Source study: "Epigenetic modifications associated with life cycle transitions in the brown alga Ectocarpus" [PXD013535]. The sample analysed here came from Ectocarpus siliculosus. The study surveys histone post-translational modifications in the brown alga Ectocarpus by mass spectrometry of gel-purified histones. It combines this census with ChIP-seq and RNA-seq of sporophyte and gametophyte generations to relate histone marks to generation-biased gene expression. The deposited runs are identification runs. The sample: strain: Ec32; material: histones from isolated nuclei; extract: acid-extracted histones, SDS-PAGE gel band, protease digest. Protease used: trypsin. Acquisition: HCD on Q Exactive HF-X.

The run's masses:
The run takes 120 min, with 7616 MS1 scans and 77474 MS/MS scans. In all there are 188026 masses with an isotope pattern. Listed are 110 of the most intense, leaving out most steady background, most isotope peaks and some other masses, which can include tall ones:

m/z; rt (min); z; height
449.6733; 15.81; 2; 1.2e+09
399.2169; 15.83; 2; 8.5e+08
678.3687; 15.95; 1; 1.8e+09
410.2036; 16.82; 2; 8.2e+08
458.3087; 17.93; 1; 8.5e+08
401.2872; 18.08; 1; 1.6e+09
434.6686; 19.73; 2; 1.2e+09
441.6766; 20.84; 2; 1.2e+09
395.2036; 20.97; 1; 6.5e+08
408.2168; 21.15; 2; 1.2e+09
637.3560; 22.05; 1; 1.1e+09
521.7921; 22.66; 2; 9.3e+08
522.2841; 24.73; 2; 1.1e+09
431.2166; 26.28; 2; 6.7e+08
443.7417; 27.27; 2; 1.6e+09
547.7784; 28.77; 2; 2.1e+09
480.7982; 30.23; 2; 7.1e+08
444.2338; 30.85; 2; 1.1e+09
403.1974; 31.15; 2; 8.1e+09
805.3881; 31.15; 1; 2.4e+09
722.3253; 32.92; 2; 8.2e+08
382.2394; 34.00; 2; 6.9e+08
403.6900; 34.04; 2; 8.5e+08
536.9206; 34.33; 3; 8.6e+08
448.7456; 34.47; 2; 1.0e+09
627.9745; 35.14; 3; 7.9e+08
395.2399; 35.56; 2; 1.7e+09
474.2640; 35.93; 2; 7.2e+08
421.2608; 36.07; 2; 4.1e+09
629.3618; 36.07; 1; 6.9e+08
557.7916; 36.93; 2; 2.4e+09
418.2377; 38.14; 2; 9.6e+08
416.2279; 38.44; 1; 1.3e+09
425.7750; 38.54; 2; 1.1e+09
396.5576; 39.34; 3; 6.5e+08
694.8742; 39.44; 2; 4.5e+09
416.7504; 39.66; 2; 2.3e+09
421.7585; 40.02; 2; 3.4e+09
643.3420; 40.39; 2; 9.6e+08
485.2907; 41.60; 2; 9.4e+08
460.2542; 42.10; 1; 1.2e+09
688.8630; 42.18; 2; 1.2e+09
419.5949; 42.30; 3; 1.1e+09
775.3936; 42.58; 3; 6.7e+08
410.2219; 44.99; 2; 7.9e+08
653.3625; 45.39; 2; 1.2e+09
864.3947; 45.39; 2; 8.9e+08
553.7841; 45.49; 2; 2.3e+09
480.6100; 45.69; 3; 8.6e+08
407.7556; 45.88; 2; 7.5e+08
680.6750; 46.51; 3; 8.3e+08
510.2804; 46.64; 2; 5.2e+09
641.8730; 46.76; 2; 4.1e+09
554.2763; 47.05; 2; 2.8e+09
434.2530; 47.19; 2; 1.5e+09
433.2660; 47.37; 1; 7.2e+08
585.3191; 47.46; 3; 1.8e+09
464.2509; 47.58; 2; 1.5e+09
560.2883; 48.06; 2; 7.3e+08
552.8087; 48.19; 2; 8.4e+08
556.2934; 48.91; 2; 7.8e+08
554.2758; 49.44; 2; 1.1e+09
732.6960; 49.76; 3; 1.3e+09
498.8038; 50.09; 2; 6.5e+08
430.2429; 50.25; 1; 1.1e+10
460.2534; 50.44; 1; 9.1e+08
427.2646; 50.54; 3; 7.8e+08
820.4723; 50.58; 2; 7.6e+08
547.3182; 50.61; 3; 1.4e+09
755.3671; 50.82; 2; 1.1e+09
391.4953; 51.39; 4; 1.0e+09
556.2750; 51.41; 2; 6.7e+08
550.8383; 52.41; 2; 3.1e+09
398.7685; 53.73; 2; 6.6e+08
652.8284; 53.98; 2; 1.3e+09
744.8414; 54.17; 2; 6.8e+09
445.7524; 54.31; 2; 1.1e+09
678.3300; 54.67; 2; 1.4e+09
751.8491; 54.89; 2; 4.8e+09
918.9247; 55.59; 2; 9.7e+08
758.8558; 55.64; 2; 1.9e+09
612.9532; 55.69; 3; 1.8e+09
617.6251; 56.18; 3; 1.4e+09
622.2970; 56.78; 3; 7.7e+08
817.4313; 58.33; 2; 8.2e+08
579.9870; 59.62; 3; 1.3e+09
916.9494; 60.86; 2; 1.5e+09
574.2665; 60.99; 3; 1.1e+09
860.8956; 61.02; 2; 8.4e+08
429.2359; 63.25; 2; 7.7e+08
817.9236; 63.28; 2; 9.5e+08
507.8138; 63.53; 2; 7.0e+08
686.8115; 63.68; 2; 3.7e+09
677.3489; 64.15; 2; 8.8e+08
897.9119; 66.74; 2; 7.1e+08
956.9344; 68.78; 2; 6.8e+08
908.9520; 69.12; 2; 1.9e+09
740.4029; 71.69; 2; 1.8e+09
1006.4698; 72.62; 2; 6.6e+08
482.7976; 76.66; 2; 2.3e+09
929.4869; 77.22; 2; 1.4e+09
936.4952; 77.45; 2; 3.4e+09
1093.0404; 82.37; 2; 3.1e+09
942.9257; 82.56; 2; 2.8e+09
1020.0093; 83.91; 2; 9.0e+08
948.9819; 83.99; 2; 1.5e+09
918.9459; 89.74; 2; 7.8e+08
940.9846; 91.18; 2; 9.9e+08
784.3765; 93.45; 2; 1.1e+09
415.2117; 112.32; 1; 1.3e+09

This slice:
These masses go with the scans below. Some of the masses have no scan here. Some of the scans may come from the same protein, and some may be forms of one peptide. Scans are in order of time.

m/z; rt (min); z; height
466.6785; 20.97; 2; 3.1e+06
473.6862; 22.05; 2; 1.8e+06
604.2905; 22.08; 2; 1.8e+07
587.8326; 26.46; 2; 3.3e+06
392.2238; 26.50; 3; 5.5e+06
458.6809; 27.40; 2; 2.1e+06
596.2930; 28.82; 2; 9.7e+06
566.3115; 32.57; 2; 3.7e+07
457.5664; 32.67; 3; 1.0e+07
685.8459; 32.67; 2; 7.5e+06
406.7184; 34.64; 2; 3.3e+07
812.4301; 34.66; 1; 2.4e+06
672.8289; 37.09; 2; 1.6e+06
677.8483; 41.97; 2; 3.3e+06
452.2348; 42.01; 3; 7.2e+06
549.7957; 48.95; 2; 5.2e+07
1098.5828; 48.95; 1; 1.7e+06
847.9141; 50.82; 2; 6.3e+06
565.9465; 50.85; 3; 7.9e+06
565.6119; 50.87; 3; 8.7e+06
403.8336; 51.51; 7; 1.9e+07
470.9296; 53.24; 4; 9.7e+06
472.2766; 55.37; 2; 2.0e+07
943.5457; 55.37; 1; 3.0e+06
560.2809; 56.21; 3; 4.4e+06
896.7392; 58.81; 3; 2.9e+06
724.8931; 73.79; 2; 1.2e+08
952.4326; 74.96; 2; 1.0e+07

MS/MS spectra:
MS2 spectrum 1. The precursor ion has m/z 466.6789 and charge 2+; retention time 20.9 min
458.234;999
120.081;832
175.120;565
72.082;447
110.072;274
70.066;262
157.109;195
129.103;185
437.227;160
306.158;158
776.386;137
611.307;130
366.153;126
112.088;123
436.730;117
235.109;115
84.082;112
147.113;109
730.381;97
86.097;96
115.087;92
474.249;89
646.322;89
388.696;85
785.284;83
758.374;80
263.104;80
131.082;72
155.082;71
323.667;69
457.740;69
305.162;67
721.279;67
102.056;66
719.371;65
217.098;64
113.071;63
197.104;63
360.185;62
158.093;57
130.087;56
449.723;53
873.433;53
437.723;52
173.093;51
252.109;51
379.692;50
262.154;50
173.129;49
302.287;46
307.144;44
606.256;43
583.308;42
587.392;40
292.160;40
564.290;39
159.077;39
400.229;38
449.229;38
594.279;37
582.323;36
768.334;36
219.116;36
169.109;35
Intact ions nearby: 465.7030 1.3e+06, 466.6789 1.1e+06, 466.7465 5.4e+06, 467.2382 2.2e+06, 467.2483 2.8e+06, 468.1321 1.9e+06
First choice: FDDM[Oxidation]TC[Carbamidomethyl]K
Probability correct: 95%
Not ruled out: none found
From: Proteasome subunit alpha type (Esi_0078_0077, D8LT05)
What each peak is: 120.08 [imm F], 129.10 [y1-H2O+], 235.11 [a2+], 84.08 [imm K-NH3], 147.11 [y1+], 785.28 [y6+], 263.10 [b2+], 721.28 [y6-CH4SO+], 130.09 [y1-NH3+], 307.14 [y2+], 606.26 [y5-CH4SO+]
Probable co-eluting peptide: RGPYHFR (2+), giving 175.12 [y1+], 474.25 [b4+], 611.31 [b5+], 758.37 [b6+], 776.39 [y6+]

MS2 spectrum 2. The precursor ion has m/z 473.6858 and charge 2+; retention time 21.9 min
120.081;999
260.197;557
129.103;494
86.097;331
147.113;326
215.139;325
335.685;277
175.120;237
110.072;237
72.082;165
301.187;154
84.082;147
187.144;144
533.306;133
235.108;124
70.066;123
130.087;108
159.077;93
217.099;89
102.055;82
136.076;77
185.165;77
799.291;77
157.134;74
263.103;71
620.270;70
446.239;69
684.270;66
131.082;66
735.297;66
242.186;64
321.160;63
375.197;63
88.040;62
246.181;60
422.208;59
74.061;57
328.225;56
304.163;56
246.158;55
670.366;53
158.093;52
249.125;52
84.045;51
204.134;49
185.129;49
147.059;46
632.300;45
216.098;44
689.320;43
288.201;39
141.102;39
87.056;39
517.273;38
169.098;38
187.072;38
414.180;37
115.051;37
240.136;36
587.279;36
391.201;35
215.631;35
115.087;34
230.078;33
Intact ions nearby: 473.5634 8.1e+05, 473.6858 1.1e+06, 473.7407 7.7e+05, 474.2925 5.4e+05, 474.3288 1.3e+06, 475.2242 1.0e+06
Against scan 1, the neutral mass is about 14.01 Da heavier. The peaks in common include that scan's b2+ and y1+. Shifted by that mass: that scan's y2+ to 321.16, y6+ to 799.29.
First choice: FDDM[Oxidation]TC[Propionamide]K
Probability correct: 75%
Not ruled out: none found
From: Proteasome subunit alpha type (Esi_0078_0077, D8LT05), if the peptide is right
What each peak is: 120.08 [imm F], 129.10 [y1-H2O+], 147.11 [y1+], 84.08 [imm K-NH3], 235.11 [a2+], 130.09 [y1-NH3+], 799.29 [y6+], 263.10 [b2+], 620.27 [y5-CH4SO+], 684.27 [y5+], 735.30 [y6-CH4SO+], 321.16 [y2+], 88.04 [imm D], 422.21 [y3+], 74.06 [imm T]

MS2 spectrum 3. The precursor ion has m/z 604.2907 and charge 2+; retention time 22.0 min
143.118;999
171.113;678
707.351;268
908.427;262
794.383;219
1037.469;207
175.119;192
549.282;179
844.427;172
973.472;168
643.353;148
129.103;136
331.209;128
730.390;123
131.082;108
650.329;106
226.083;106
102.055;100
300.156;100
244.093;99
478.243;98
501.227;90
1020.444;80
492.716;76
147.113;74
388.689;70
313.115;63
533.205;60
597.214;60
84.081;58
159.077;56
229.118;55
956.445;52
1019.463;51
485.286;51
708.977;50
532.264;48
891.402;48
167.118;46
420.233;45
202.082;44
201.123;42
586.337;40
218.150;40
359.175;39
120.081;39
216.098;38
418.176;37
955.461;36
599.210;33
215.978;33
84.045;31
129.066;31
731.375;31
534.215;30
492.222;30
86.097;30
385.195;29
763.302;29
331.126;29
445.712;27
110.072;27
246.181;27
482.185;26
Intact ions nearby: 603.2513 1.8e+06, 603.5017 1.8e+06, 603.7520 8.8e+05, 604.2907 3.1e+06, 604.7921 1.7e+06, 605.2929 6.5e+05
First choice: AVENSGTAM[Oxidation]GVR
Probability correct: 99%
Not ruled out: none found
From: Proteasome subunit alpha type (Esi_0078_0077, D8LT05)
What each peak is: 143.12 [a2+], 171.11 [b2+], 707.35 [y7+], 908.43 [y9+], 794.38 [y8+], 1037.47 [y10+], 175.12 [y1+], 549.28 [y5+], 844.43 [y9-CH4SO+], 973.47 [y10-CH4SO+], 643.35 [y7-CH4SO+], 331.21 [y3+], 131.08 [int GT-CO], 650.33 [y6+], 226.08 [int EN-H2O], 102.06 [imm E], 300.16 [b3+], 244.09 [int EN], 478.24 [y4+], 501.23 [b5+], 1020.44 [y10-NH3+], 388.69 [y8-H2O++], 313.12 [int ENS-H2O], 159.08 [int GT], 229.12 [int VE], 1019.46 [y10-H2O+], 485.29 [y5-CH4SO+], 891.40 [y9-NH3+], 202.08 [int NS], 201.12 [int VE-CO], 216.10 [int EN-CO], 84.05 [imm E-H2O], 331.13 [int ENS], 445.71 [y9-H2O++]

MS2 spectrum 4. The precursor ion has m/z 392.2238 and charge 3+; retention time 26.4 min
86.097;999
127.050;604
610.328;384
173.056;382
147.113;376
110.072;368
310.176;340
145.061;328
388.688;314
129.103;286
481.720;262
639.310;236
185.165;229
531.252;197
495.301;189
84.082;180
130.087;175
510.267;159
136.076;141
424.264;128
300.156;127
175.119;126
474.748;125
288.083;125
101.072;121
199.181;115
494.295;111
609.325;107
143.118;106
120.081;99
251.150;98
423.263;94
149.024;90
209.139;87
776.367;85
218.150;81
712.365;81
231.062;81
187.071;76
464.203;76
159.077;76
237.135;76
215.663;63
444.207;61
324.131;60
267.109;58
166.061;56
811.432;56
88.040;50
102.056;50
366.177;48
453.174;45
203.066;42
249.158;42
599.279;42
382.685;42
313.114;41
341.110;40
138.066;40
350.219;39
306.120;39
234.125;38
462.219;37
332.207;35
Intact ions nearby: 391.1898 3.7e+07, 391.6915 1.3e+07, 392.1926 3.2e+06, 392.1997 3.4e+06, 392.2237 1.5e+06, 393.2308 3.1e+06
First choice: ILHVLHDEAK
Probability correct: 99%
Not ruled out: none found
From: Proteasome subunit alpha type (Esi_0078_0077, D8LT05)
What each peak is: 86.10 [imm L/I], 147.11 [y1+], 110.07 [imm H], 129.10 [y1-H2O+], 84.08 [imm K-NH3], 130.09 [y1-NH3+], 474.75 [y8++], 199.18 [a2+], 218.15 [y2+], 712.37 [y6+], 444.21 [y4-H2O+], 811.43 [y7+], 88.04 [imm D], 102.06 [imm E], 366.18 [int LHD], 453.17 [int HDEA], 599.28 [y5+], 350.22 [int LHV], 462.22 [y4+]
Probable co-eluting peptide: GDDALYK (2+), giving 173.06 [b2+], 288.08 [b3+], 310.18 [y2+], 423.26 [y3+], 494.30 [y4+], 609.33 [y5+]

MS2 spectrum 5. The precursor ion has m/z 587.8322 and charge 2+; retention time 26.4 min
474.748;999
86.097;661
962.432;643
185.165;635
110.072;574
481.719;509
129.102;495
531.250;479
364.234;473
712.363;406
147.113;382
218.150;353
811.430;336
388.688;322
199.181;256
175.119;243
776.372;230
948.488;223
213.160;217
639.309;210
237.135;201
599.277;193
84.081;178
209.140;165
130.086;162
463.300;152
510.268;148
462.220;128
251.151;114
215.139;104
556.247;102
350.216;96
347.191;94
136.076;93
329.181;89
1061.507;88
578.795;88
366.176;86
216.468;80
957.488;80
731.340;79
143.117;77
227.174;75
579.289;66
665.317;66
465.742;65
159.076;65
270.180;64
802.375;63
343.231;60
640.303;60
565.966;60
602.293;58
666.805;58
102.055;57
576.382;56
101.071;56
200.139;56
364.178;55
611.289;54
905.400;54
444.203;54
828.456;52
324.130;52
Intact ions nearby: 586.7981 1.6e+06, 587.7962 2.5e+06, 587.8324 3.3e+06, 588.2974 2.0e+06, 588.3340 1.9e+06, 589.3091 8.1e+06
The same neutral mass as scan 4, in a different charge state and at about the same time. The peaks in common include that scan's y1+, y2+, y4+, y5+, y6+, y7+ and y8++.
First choice: ILHVLHDEAK
Probability correct: 99%
Not ruled out: none found
From: Proteasome subunit alpha type (Esi_0078_0077, D8LT05)
What each peak is: 474.75 [y8++], 86.10 [imm L/I], 110.07 [imm H], 129.10 [y1-H2O+], 364.23 [b3+], 712.36 [y6+], 147.11 [y1+], 218.15 [y2+], 811.43 [y7+], 199.18 [a2+], 948.49 [y8+], 237.14 [int HV], 599.28 [y5+], 84.08 [imm K-NH3], 209.14 [int HV-CO], 130.09 [y1-NH3+], 463.30 [b4+], 462.22 [y4+], 251.15 [int LH], 350.22 [int LHV], 347.19 [y3+], 329.18 [y3-H2O+], 366.18 [int LHD], 227.17 [b2+], 465.74 [y8-H2O++], 102.06 [imm E], 576.38 [b5+], 200.14 [y2-H2O+], 444.20 [y4-H2O+]
Probable co-eluting peptide: IVGEHESTFR (2+), giving 175.12 [y1+], 213.16 [b2+], 270.18 [b3+], 510.27 [y4+], 639.31 [y5+], 776.37 [y6+], 962.43 [y8+], 1061.51 [y9+]

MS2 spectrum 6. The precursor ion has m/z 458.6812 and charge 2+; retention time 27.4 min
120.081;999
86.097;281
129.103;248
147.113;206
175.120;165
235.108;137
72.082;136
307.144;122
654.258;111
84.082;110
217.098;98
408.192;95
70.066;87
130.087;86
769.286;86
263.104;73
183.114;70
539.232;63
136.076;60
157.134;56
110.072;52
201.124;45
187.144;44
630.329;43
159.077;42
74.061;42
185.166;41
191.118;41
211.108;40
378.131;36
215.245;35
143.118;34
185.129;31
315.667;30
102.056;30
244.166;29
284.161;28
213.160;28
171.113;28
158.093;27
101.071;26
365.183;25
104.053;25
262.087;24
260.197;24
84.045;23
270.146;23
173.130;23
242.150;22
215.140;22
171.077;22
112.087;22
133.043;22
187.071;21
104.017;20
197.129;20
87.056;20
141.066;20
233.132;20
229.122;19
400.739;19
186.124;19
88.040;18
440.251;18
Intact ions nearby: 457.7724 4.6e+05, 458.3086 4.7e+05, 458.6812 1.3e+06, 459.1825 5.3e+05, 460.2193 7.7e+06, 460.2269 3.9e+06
Relative to scan 1, the neutral mass is about 16.00 Da lighter. Recurring here: that scan's b2+, y1+ and y2+. Moved by the same mass: that scan's y6+ to 769.29.
First choice: FDDMTC[Carbamidomethyl]K
Probability correct: 99%
Not ruled out: none found
From: Proteasome subunit alpha type (Esi_0078_0077, D8LT05)
What each peak is: 120.08 [imm F], 129.10 [y1-H2O+], 147.11 [y1+], 235.11 [a2+], 307.14 [y2+], 654.26 [y5+], 84.08 [imm K-NH3], 408.19 [y3+], 130.09 [y1-NH3+], 769.29 [y6+], 263.10 [b2+], 539.23 [y4+], 74.06 [imm T], 378.13 [b3+], 104.05 [imm M], 262.09 [int TC[Carbamidomethyl]], 133.04 [imm C(cam)], 88.04 [imm D]

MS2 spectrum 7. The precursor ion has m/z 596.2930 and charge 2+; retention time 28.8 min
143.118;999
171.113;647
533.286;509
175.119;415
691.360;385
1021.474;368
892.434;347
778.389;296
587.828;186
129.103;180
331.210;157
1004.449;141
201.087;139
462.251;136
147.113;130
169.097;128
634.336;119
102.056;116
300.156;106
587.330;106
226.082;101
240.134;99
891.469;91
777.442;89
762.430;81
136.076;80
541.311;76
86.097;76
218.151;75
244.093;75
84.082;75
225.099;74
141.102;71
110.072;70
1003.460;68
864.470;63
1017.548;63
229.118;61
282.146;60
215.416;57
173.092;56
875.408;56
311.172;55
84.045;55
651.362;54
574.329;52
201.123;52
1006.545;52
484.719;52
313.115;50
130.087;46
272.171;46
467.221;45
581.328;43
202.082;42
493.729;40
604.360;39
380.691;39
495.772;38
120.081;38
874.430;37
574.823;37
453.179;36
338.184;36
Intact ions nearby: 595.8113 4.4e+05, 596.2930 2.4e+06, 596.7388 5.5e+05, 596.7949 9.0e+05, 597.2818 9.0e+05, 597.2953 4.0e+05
Against scan 3, this peptide measures about 16.00 Da lighter. The peaks in common include that scan's b2+, b3+, y1+ and y3+. Shifted by that mass: that scan's y4+ to 462.25, y5+ to 533.29, y6+ to 634.34, y7+ to 691.36, y8+ to 778.39.
First choice: AVENSGTAMGVR
Probability correct: 99%
Not ruled out: none found
From: Proteasome subunit alpha type (Esi_0078_0077, D8LT05)
What each peak is: 143.12 [a2+], 171.11 [b2+], 533.29 [y5+], 175.12 [y1+], 691.36 [y7+], 1021.47 [y10+], 892.43 [y9+], 778.39 [y8+], 331.21 [y3+], 1004.45 [y10-NH3+], 462.25 [y4+], 634.34 [y6+], 102.06 [imm E], 300.16 [b3+], 226.08 [int EN-H2O], 244.09 [int EN], 1003.46 [y10-H2O+], 229.12 [int VE], 282.15 [b3-H2O+], 173.09 [int TA], 875.41 [y9-NH3+], 84.05 [imm E-H2O], 201.12 [int VE-CO], 202.08 [int NS], 380.69 [y8-H2O++], 874.43 [y9-H2O+]

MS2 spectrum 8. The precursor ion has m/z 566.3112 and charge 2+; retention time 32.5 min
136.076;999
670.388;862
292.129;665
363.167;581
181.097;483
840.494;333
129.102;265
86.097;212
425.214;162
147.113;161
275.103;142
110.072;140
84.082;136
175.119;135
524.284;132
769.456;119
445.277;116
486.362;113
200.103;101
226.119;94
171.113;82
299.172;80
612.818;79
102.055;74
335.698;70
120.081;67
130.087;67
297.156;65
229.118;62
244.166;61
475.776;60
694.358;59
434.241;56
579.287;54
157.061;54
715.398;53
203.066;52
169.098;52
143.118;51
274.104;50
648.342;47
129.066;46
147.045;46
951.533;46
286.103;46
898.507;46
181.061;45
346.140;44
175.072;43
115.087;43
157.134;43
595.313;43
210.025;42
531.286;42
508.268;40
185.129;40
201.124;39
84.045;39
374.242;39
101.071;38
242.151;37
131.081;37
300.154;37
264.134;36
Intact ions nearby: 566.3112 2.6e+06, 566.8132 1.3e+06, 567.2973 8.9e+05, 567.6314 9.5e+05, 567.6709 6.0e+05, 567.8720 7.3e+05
First choice: YQAVPQAQVK
Probability correct: 99%
Not ruled out: none found
From: Proteasome subunit alpha type (Esi_0078_0077, D8LT05)
What each peak is: 136.08 [imm Y], 670.39 [y6+], 292.13 [b2+], 363.17 [b3+], 840.49 [y8+], 129.10 [y1-H2O+], 425.21 [int PQAQ], 147.11 [y1+], 275.10 [b2-NH3+], 84.08 [imm K-NH3], 524.28 [int PQAQV], 769.46 [y7+], 445.28 [y4+], 200.10 [int QA], 226.12 [int PQ], 171.11 [int AV], 299.17 [int QAV], 335.70 [y6++], 130.09 [y1-NH3+], 297.16 [int PQA], 143.12 [int AV-CO], 951.53 [y9-NH3+], 346.14 [b3-NH3+], 84.05 [imm Q-NH3], 374.24 [y3+], 101.07 [imm Q], 264.13 [a2+]

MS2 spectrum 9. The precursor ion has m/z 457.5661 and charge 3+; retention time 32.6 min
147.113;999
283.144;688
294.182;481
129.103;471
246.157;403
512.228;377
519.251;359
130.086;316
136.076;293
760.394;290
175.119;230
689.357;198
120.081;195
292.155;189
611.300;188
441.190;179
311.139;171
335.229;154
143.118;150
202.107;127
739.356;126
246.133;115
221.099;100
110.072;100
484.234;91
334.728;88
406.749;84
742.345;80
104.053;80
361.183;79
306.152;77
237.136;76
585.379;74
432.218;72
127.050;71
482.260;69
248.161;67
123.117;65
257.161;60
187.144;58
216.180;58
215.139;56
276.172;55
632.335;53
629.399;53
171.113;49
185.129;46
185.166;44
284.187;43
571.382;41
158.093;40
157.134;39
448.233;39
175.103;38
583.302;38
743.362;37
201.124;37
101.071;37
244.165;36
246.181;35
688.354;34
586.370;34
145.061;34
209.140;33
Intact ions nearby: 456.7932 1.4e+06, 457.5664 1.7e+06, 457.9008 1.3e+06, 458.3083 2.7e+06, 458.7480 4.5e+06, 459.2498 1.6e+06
First choice: HVGM[Oxidation]AVAGLSADAR
Probability correct: 99%
Not ruled out: none found
From: Proteasome subunit alpha type (Esi_0078_0077, D8LT05)
What each peak is: 246.16 [y2+], 512.23 [b5+], 519.25 [y5+], 760.39 [y8+], 175.12 [y1+], 689.36 [y7+], 611.30 [b6+], 441.19 [b4+], 739.36 [b8+], 221.10 [b4++], 110.07 [imm H], 484.23 [a5+], 104.05 [imm M], 361.18 [y3+], 306.15 [b6++], 237.14 [b2+], 432.22 [y4+], 632.34 [y6+], 158.09 [y1-NH3+], 448.23 [b5-CH4SO+], 583.30 [a6+], 743.36 [y8-NH3+], 209.14 [a2+]

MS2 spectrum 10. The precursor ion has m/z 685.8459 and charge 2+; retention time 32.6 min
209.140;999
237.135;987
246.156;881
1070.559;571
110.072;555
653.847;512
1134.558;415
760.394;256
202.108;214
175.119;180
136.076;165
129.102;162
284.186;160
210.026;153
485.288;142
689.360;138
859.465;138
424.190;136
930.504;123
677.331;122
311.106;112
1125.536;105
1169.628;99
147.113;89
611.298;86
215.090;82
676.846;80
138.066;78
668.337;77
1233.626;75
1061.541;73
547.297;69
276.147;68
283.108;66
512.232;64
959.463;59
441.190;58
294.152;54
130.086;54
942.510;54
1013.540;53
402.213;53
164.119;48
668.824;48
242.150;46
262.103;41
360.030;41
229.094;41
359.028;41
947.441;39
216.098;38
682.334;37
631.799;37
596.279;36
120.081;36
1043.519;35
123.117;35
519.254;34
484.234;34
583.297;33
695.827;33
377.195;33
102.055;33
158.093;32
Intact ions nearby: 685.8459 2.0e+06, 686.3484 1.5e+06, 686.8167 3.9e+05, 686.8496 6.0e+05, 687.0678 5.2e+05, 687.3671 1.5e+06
The same neutral mass as scan 9, at another charge and at about the same time. Recurring here: scan 9's b4+, b5+, b6+, y1+, y2+, y5+, y7+ and y8+.
First choice: HVGM[Oxidation]AVAGLSADAR
Probability correct: 99%
Not ruled out: none found
From: Proteasome subunit alpha type (Esi_0078_0077, D8LT05)
What each peak is: 209.14 [a2+], 237.14 [b2+], 246.16 [y2+], 1070.56 [y12-CH4SO+], 110.07 [imm H], 653.85 [prec-CH4SO++], 1134.56 [y12+], 760.39 [y8+], 175.12 [y1+], 689.36 [y7+], 859.47 [y9+], 930.50 [y10+], 677.33 [prec-NH3++], 1125.54 [b12+], 1169.63 [y13-CH4SO+], 611.30 [b6+], 676.85 [prec-H2O++], 1233.63 [y13+], 1061.54 [b12-CH4SO+], 547.30 [b6-CH4SO+], 276.15 [b3-H2O+], 512.23 [b5+], 441.19 [b4+], 1013.54 [y11-CH4SO+], 242.15 [int AVA], 682.33 [b7+], 519.25 [y5+], 484.23 [a5+], 377.20 [b4-CH4SO+], 158.09 [y1-NH3+]

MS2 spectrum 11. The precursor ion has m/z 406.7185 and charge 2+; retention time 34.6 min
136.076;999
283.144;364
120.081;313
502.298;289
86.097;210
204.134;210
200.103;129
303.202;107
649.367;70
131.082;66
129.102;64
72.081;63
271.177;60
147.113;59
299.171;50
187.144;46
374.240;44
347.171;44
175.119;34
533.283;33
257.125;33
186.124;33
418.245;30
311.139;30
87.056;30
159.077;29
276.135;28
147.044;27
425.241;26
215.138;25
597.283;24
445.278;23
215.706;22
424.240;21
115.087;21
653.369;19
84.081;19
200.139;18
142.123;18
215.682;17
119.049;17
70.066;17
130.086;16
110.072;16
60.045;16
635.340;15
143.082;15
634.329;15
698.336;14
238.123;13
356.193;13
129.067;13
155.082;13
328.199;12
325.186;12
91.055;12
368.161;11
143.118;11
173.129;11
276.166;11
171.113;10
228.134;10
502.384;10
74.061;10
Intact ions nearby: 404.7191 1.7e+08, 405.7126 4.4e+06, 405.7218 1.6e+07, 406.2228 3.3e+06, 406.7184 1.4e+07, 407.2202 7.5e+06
First choice: YFGAAVGK
Probability correct: 99%
Not ruled out: none found
From: Proteasome subunit alpha type (Esi_0078_0077, D8LT05)
What each peak is: 136.08 [imm Y], 283.14 [a2+], 120.08 [imm F], 502.30 [y6+], 204.13 [y2+], 200.10 [int GAA], 303.20 [y3+], 649.37 [y7+], 129.10 [y1-H2O+], 72.08 [imm V], 147.11 [y1+], 299.17 [int GAAV], 374.24 [y4+], 347.17 [int FGAA], 186.12 [y2-H2O+], 311.14 [b2+], 276.14 [int FGA], 445.28 [y5+], 115.09 [int AA-CO], 84.08 [imm K-NH3], 130.09 [y1-NH3+], 143.08 [int AA], 129.07 [int GA], 325.19 [y7++], 368.16 [b3+], 143.12 [int AV-CO], 171.11 [int AV], 228.13 [int AVG]

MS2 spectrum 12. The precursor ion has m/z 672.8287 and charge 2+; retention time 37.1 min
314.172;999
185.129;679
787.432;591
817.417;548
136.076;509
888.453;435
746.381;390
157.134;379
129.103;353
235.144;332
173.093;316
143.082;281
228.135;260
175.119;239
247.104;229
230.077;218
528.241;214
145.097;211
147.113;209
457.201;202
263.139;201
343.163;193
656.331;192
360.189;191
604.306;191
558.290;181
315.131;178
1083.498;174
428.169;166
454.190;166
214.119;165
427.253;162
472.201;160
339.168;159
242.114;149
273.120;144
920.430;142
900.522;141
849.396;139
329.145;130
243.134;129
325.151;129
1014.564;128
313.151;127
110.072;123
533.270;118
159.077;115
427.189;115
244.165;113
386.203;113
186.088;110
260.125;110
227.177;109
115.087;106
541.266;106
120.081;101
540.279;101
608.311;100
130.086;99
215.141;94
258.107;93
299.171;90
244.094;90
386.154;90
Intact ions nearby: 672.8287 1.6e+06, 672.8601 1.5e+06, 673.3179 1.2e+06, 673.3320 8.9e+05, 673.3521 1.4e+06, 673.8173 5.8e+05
First choice: AAADQAAAAAAEASR
Probability correct: 99%
Not ruled out: none found
From: Uncharacterized protein (Esi_0041_0063, D8LMT9)
What each peak is: 817.42 [y9+], 888.45 [y10+], 746.38 [y8+], 143.08 [b2+], 175.12 [y1+], 528.24 [b6+], 457.20 [b5+], 343.16 [int AAAE], 604.31 [y6+], 315.13 [int ADQ], 1083.50 [b13+], 214.12 [b3+], 329.15 [b4+], 533.27 [y5+], 115.09 [a2+], 258.11 [int AAD]

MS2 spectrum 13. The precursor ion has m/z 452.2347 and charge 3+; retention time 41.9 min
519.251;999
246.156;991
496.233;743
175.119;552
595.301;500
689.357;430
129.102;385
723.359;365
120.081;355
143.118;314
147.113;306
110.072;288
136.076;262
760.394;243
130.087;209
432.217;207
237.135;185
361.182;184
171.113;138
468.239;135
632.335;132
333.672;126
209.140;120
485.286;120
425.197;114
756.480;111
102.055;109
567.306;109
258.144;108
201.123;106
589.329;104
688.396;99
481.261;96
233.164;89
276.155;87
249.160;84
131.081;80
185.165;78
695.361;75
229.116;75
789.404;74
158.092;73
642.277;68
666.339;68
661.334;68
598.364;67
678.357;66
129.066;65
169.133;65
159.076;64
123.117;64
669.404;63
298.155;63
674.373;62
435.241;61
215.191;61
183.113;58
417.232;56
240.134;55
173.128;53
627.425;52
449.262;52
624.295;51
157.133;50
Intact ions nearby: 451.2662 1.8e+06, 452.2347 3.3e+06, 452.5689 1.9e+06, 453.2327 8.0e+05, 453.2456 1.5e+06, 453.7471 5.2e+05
Relative to scan 9, this peptide measures about 15.99 Da lighter. The peaks in common include scan 9's y1+, y2+, y3+, y4+, y5+, y6+, y7+ and y8+. Moved by the same mass, divided by the ion's charge: that scan's b4+ to 425.20, b5+ to 496.23, b6+ to 595.30, b6++ to 298.16, b8+ to 723.36.
First choice: HVGMAVAGLSADAR
Probability correct: 99%
Not ruled out: none found
From: Proteasome subunit alpha type (Esi_0078_0077, D8LT05)
What each peak is: 519.25 [y5+], 246.16 [y2+], 496.23 [b5+], 175.12 [y1+], 595.30 [b6+], 689.36 [y7+], 723.36 [b8+], 143.12 [int AV-CO], 110.07 [imm H], 760.39 [y8+], 432.22 [y4+], 237.14 [b2+], 361.18 [y3+], 171.11 [int AV], 468.24 [a5+], 632.34 [y6+], 333.67 [b7++], 209.14 [a2+], 425.20 [b4+], 567.31 [a6+], 258.14 [int GLS], 201.12 [int LS], 131.08 [int SA-CO], 695.36 [a8+], 158.09 [y1-NH3+], 666.34 [b7+], 129.07 [int AG], 159.08 [int SA], 298.16 [b6++], 183.11 [int LS-H2O], 240.13 [int GLS-H2O], 173.13 [int LS-CO]

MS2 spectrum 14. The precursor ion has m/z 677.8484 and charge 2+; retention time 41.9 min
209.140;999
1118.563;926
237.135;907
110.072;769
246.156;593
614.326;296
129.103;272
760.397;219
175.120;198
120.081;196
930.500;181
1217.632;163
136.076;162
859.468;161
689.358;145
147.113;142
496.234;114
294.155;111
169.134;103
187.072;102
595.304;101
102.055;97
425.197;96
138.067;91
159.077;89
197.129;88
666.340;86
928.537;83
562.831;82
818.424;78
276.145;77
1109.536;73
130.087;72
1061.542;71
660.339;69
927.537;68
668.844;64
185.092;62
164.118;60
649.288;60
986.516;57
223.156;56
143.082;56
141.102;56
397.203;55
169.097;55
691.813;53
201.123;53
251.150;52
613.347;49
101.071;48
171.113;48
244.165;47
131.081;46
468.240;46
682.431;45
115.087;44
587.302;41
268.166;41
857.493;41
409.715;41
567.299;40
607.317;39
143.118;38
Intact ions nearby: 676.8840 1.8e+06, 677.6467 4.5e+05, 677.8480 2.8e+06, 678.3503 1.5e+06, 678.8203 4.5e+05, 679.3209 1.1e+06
Same neutral mass as scan 13, at another charge and at about the same time. Shared peaks include that scan's b4+, b5+, b6+, b7+, y1+, y2+, y7+ and y8+.
First choice: HVGMAVAGLSADAR
Probability correct: 99%
Not ruled out: none found
From: Proteasome subunit alpha type (Esi_0078_0077, D8LT05)
What each peak is: 209.14 [a2+], 1118.56 [y12+], 237.14 [b2+], 110.07 [imm H], 246.16 [y2+], 614.33 [y6-H2O+], 760.40 [y8+], 175.12 [y1+], 930.50 [y10+], 1217.63 [y13+], 859.47 [y9+], 689.36 [y7+], 496.23 [b5+], 294.16 [b3+], 187.07 [int AD], 595.30 [b6+], 425.20 [b4+], 159.08 [int SA], 666.34 [b7+], 276.15 [b3-H2O+], 1109.54 [b12+], 1061.54 [y11+], 668.84 [prec-H2O++], 397.20 [a4+], 201.12 [int LS], 171.11 [int AV], 131.08 [int SA-CO], 468.24 [a5+], 143.12 [int AV-CO]

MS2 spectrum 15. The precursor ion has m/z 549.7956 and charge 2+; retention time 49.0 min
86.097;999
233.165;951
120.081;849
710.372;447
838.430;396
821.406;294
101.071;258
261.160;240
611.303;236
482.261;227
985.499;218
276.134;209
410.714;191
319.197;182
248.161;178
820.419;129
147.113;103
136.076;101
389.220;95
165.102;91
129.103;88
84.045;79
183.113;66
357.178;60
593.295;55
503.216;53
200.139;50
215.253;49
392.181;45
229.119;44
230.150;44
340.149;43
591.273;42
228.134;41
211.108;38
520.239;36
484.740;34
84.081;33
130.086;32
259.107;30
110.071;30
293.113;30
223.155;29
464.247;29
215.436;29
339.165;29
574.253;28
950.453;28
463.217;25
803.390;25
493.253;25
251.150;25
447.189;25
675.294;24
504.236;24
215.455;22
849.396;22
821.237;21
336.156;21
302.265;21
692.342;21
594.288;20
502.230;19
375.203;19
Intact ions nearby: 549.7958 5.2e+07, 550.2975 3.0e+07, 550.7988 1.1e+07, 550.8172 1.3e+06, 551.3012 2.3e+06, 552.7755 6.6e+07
First choice: IFQVEYATK
Probability correct: 99%
Not ruled out: none found
From: Proteasome subunit alpha type (Esi_0078_0077, D8LT05)
What each peak is: 86.10 [imm L/I], 233.17 [a2+], 120.08 [imm F], 710.37 [y6+], 838.43 [y7+], 821.41 [y7-NH3+], 101.07 [imm Q], 261.16 [b2+], 611.30 [y5+], 482.26 [y4+], 985.50 [y8+], 276.13 [int FQ], 410.71 [y7-H2O++], 319.20 [y3+], 248.16 [y2+], 820.42 [y7-H2O+], 147.11 [y1+], 136.08 [imm Y], 389.22 [b3+], 129.10 [y1-H2O+], 84.05 [imm E-H2O], 357.18 [int QVE], 593.30 [y5-H2O+], 200.14 [int QV-CO], 392.18 [int VEY], 229.12 [int VE], 230.15 [y2-H2O+], 228.13 [int QV], 211.11 [int VE-H2O], 520.24 [int QVEY], 484.74 [y8-NH3++], 84.08 [imm K-NH3], 130.09 [y1-NH3+], 293.11 [int EY], 464.25 [y4-H2O+], 339.17 [int QVE-H2O], 463.22 [int VEYA], 493.25 [y8++], 336.16 [int YAT], 375.20 [int FQV]

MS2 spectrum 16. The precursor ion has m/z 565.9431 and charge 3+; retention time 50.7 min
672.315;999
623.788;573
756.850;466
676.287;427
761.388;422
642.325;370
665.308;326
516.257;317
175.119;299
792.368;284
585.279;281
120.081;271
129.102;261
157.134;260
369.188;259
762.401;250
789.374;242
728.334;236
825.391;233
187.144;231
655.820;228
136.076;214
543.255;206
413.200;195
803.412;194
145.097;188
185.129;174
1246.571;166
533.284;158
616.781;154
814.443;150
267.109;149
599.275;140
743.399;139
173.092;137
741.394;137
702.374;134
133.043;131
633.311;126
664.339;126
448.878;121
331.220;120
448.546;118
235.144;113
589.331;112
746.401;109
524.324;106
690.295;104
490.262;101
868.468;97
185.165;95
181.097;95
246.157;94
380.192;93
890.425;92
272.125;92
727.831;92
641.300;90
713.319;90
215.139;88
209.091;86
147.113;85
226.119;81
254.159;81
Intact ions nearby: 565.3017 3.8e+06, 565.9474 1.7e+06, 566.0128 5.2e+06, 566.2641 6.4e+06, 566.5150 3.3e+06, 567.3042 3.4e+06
First choice: HELYVVEPSGVM[Oxidation]YR isolated at M+1
Probability correct: 90%
Not ruled out: none found
From: Proteasome subunit alpha type (Esi_0078_0077, D8LT05)
What each peak is: 761.39 [y7-CH4SO+], 642.33 [b5+], 175.12 [y1+], 728.33 [y6+], 825.39 [y7+], 136.08 [imm Y], 543.26 [b4+], 413.20 [y7++], 267.11 [b2+], 741.39 [b6+], 664.34 [y6-CH4SO+], 380.19 [b3+], 641.30 [y5+]

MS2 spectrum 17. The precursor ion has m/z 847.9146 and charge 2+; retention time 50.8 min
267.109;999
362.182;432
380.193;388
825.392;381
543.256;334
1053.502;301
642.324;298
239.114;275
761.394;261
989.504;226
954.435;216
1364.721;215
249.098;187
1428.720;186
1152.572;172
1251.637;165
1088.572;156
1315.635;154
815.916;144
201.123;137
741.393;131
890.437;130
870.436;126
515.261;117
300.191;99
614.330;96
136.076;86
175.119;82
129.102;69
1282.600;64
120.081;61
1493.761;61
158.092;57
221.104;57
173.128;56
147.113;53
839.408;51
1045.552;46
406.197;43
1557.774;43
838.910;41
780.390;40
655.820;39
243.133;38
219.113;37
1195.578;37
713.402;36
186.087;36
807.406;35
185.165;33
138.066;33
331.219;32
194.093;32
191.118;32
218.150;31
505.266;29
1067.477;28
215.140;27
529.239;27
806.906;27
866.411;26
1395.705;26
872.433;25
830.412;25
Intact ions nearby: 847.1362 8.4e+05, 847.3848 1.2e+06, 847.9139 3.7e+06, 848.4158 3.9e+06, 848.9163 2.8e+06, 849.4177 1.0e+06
First choice: HELYVVEPSGVM[Oxidation]YR
Probability correct: 99%
Not ruled out: none found
From: Proteasome subunit alpha type (Esi_0078_0077, D8LT05)
What each peak is: 267.11 [b2+], 362.18 [b3-H2O+], 380.19 [b3+], 825.39 [y7+], 543.26 [b4+], 1053.50 [y9+], 642.32 [b5+], 239.11 [a2+], 761.39 [y7-CH4SO+], 989.50 [y9-CH4SO+], 954.44 [y8+], 1364.72 [y12-CH4SO+], 249.10 [b2-H2O+], 1428.72 [y12+], 1152.57 [y10+], 1251.64 [y11-CH4SO+], 1088.57 [y10-CH4SO+], 1315.64 [y11+], 815.92 [prec-CH4SO++], 741.39 [b6+], 890.44 [y8-CH4SO+], 870.44 [b7+], 515.26 [a4+], 614.33 [a5+], 136.08 [imm Y], 175.12 [y1+], 1493.76 [y13-CH4SO+], 158.09 [y1-NH3+], 839.41 [prec-NH3++], 406.20 [int ELY], 1557.77 [y13+], 838.91 [prec-H2O++], 243.13 [int EL], 713.40 [a6+], 505.27 [int ELYV], 215.14 [int EL-CO]

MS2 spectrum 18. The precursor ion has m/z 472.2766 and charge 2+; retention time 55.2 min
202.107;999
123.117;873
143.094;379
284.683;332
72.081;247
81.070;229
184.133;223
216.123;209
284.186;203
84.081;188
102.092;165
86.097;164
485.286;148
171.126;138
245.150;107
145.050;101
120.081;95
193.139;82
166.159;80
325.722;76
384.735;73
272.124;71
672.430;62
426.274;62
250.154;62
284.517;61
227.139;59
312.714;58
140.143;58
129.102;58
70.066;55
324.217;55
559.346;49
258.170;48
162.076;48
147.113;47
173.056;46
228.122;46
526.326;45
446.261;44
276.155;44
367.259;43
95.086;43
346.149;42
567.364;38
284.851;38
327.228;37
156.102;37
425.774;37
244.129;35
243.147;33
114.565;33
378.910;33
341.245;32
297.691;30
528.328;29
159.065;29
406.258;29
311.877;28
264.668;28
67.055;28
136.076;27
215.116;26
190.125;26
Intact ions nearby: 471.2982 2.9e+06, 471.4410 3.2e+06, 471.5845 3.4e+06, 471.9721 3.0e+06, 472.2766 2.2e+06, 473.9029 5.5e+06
First choice: DGVLLAVEK
Probability correct: 90%
Not ruled out: none found
From: Proteasome subunit alpha type (Esi_0078_0077, D8LT05)
What each peak is: 72.08 [imm V], 84.08 [imm K-NH3], 86.10 [imm L/I], 272.12 [b3+], 672.43 [y6+], 129.10 [y1-H2O+], 559.35 [y5+], 147.11 [y1+], 173.06 [b2+], 446.26 [y4+], 276.16 [y2+], 244.13 [a3+]

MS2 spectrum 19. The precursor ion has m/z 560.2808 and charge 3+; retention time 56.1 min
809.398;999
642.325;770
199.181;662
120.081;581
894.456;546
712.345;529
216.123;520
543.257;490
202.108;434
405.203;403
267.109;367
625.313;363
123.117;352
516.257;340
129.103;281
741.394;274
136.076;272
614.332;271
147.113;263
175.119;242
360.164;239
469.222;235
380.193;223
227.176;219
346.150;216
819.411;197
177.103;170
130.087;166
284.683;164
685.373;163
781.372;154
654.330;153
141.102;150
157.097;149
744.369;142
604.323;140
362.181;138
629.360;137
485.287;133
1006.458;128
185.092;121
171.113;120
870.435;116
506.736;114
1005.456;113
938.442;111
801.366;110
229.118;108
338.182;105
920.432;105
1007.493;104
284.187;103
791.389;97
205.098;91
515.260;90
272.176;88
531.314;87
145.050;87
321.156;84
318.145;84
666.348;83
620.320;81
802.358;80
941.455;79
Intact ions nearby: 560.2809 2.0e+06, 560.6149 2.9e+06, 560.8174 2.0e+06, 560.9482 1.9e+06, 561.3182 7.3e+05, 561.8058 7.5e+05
Compared with scan 17, this peptide measures about 15.99 Da lighter. Recurring here: that scan's b2+, b3+, b4+, b5+, b6+, b7+ and y1+. Shifted by that mass: scan 17's y7+ to 809.40, y8+ to 938.44.
First choice: HELYVVEPSGVMYR
Probability correct: 99%
Not ruled out: none found
From: Proteasome subunit alpha type (Esi_0078_0077, D8LT05)
What each peak is: 809.40 [y7+], 642.33 [b5+], 712.35 [y6+], 543.26 [b4+], 405.20 [y7++], 267.11 [b2+], 625.31 [y5+], 129.10 [int GV-CO], 741.39 [b6+], 136.08 [imm Y], 614.33 [a5+], 175.12 [y1+], 469.22 [y3+], 380.19 [b3+], 157.10 [int GV], 362.18 [b3-H2O+], 185.09 [int PS], 870.44 [b7+], 938.44 [y8+], 229.12 [int VE], 338.18 [y2+], 920.43 [y8-H2O+], 791.39 [y7-H2O+], 515.26 [a4+], 321.16 [y2-NH3+]

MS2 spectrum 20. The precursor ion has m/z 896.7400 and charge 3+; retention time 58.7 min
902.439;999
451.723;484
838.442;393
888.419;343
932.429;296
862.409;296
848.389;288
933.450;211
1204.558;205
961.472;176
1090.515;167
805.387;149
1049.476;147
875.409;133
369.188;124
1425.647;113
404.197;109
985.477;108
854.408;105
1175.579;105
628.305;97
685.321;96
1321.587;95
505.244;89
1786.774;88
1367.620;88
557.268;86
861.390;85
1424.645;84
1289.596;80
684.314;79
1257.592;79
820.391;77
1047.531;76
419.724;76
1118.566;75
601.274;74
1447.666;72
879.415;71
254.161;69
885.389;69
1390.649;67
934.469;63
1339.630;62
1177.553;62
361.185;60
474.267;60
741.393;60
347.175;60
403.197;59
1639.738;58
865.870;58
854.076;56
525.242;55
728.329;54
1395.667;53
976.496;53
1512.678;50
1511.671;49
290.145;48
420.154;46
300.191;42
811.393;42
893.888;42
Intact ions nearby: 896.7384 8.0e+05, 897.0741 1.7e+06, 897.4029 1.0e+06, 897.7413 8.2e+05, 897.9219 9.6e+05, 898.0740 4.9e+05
First choice: GRDEVAGYIENYGSQM[Oxidation]PPSM[Oxidation]LADR
Probability correct: 99%
Not ruled out: none found
From: Proteasome subunit alpha type (Esi_0078_0077, D8LT05)
What each peak is: 902.44 [y8+], 451.72 [y8++], 838.44 [y8-CH4SO+], 848.39 [b8+], 1204.56 [b11+], 961.47 [b9+], 1090.52 [b10+], 805.39 [y7+], 1049.48 [y9+], 875.41 [prec-CH4SO+++], 1425.65 [b13+ iso1], 985.48 [y9-CH4SO+], 628.31 [b6+], 685.32 [b7+], 1321.59 [y12+], 1786.77 [b16+], 1367.62 [b12+], 557.27 [b5+], 1424.65 [b13+], 684.31 [b12++], 1257.59 [y12-CH4SO+], 820.39 [a8+], 419.72 [y8-CH4SO++], 1339.63 [a12+], 361.19 [y3+], 474.27 [y4+], 741.39 [y7-CH4SO+], 403.20 [y7++], 1639.74 [b15+], 525.24 [y9++], 1512.68 [b14+ iso1], 1511.67 [b14+], 290.15 [y2+], 420.15 [int GSQM[Oxidation]], 893.89 [b16++]

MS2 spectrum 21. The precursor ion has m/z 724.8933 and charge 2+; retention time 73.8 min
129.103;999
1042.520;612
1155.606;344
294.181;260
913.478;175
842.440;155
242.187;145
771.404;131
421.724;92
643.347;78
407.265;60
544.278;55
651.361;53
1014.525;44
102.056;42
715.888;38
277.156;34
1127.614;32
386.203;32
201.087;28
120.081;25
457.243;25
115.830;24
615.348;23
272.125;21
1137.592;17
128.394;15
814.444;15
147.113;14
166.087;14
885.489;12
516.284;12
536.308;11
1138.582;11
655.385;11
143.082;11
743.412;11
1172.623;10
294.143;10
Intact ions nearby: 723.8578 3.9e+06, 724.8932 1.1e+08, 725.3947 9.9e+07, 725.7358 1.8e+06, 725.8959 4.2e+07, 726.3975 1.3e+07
First choice: unassigned

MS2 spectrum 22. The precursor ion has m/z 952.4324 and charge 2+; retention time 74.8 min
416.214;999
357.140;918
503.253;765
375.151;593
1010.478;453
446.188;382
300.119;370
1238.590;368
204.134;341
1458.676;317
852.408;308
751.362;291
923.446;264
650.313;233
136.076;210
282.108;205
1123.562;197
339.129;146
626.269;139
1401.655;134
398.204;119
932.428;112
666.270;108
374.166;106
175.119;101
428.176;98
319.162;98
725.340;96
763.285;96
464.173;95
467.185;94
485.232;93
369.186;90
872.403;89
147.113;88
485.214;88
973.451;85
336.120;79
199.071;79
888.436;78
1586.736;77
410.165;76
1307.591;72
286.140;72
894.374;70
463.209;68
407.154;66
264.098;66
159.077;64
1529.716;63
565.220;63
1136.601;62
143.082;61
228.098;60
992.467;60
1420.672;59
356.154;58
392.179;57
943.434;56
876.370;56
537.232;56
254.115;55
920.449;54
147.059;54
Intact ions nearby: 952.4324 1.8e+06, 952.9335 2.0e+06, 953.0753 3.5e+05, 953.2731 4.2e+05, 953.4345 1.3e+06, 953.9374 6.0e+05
First choice: [Acetyl]-SSTGAGYDLSATTFSPDGK
Probability correct: 99%
Not ruled out: none found
From: Proteasome subunit alpha type (Esi_0078_0077, D8LT05)
What each peak is: 416.21 [y4+], 357.14 [b4-H2O+], 375.15 [b4+], 1010.48 [y10+], 446.19 [b5+], 300.12 [b3-H2O+], 1238.59 [y12+], 204.13 [y2+], 1458.68 [y14+], 852.41 [y8+], 751.36 [y7+], 923.45 [y9+], 650.31 [y6+], 136.08 [imm Y], 1123.56 [y11+], 1401.66 [y13+], 398.20 [y4-H2O+], 666.27 [b7+], 428.18 [b5-H2O+], 319.16 [y3+], 763.29 [b8-H2O+], 485.23 [y5-H2O+], 147.11 [y1+], 336.12 [int GYD], 199.07 [b2-H2O+], 1586.74 [y16+], 407.15 [int AGYD], 159.08 [int TG], 1529.72 [y15+], 992.47 [y10-H2O+], 392.18 [int YDL], 943.43 [prec-H2O++], 876.37 [b9-H2O+]

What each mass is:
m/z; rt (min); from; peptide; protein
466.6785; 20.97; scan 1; FDDM[Oxidation]TC[Carbamidomethyl]K; Proteasome subunit alpha type (D8LT05)
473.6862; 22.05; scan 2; FDDM[Oxidation]TC[Propionamide]K (uncertain); Proteasome subunit alpha type (D8LT05), if the peptide is right
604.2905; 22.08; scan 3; AVENSGTAM[Oxidation]GVR; Proteasome subunit alpha type (D8LT05)
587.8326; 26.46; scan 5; ILHVLHDEAK; Proteasome subunit alpha type (D8LT05)
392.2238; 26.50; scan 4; ILHVLHDEAK; Proteasome subunit alpha type (D8LT05)
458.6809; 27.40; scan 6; FDDMTC[Carbamidomethyl]K; Proteasome subunit alpha type (D8LT05)
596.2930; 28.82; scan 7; AVENSGTAMGVR; Proteasome subunit alpha type (D8LT05)
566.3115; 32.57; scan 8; YQAVPQAQVK; Proteasome subunit alpha type (D8LT05)
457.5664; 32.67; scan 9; HVGM[Oxidation]AVAGLSADAR; Proteasome subunit alpha type (D8LT05)
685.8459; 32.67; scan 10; HVGM[Oxidation]AVAGLSADAR; Proteasome subunit alpha type (D8LT05)
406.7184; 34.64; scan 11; YFGAAVGK; Proteasome subunit alpha type (D8LT05)
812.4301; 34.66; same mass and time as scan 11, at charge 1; YFGAAVGK; Proteasome subunit alpha type (D8LT05)
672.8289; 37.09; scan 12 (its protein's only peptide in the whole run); AAADQAAAAAAEASR; Uncharacterized protein (D8LMT9) (rests on one peptide)
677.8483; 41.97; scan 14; HVGMAVAGLSADAR; Proteasome subunit alpha type (D8LT05)
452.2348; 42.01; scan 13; HVGMAVAGLSADAR; Proteasome subunit alpha type (D8LT05)
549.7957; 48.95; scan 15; IFQVEYATK; Proteasome subunit alpha type (D8LT05)
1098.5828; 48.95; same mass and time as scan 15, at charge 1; IFQVEYATK; Proteasome subunit alpha type (D8LT05)
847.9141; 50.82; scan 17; HELYVVEPSGVM[Oxidation]YR; Proteasome subunit alpha type (D8LT05)
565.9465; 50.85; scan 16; HELYVVEPSGVM[Oxidation]YR isolated at M+1; Proteasome subunit alpha type (D8LT05)
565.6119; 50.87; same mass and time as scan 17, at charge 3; HELYVVEPSGVM[Oxidation]YR; Proteasome subunit alpha type (D8LT05)
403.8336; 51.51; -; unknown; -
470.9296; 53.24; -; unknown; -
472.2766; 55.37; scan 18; DGVLLAVEK; Proteasome subunit alpha type (D8LT05)
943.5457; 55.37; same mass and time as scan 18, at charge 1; DGVLLAVEK; Proteasome subunit alpha type (D8LT05)
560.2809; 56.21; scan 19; HELYVVEPSGVMYR; Proteasome subunit alpha type (D8LT05)
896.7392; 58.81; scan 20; GRDEVAGYIENYGSQM[Oxidation]PPSM[Oxidation]LADR; Proteasome subunit alpha type (D8LT05)
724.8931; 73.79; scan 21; unknown; -
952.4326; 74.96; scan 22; [Acetyl]-SSTGAGYDLSATTFSPDGK; Proteasome subunit alpha type (D8LT05)

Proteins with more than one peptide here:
- Scans 1, 3, 4, 5, 6, 7, 8, 9, 10, 11, 13, 14, 15, 16, 17, 18, 19, 20 and 22: 11 peptides of Proteasome subunit alpha type (Esi_0078_0077, D8LT05). These scans cover residues 2-41, 44-52, 73-86, 92-115, 148-169, 183-189, 198-207 and 226-235 of its 255 residues. Scan 2 may belong here too.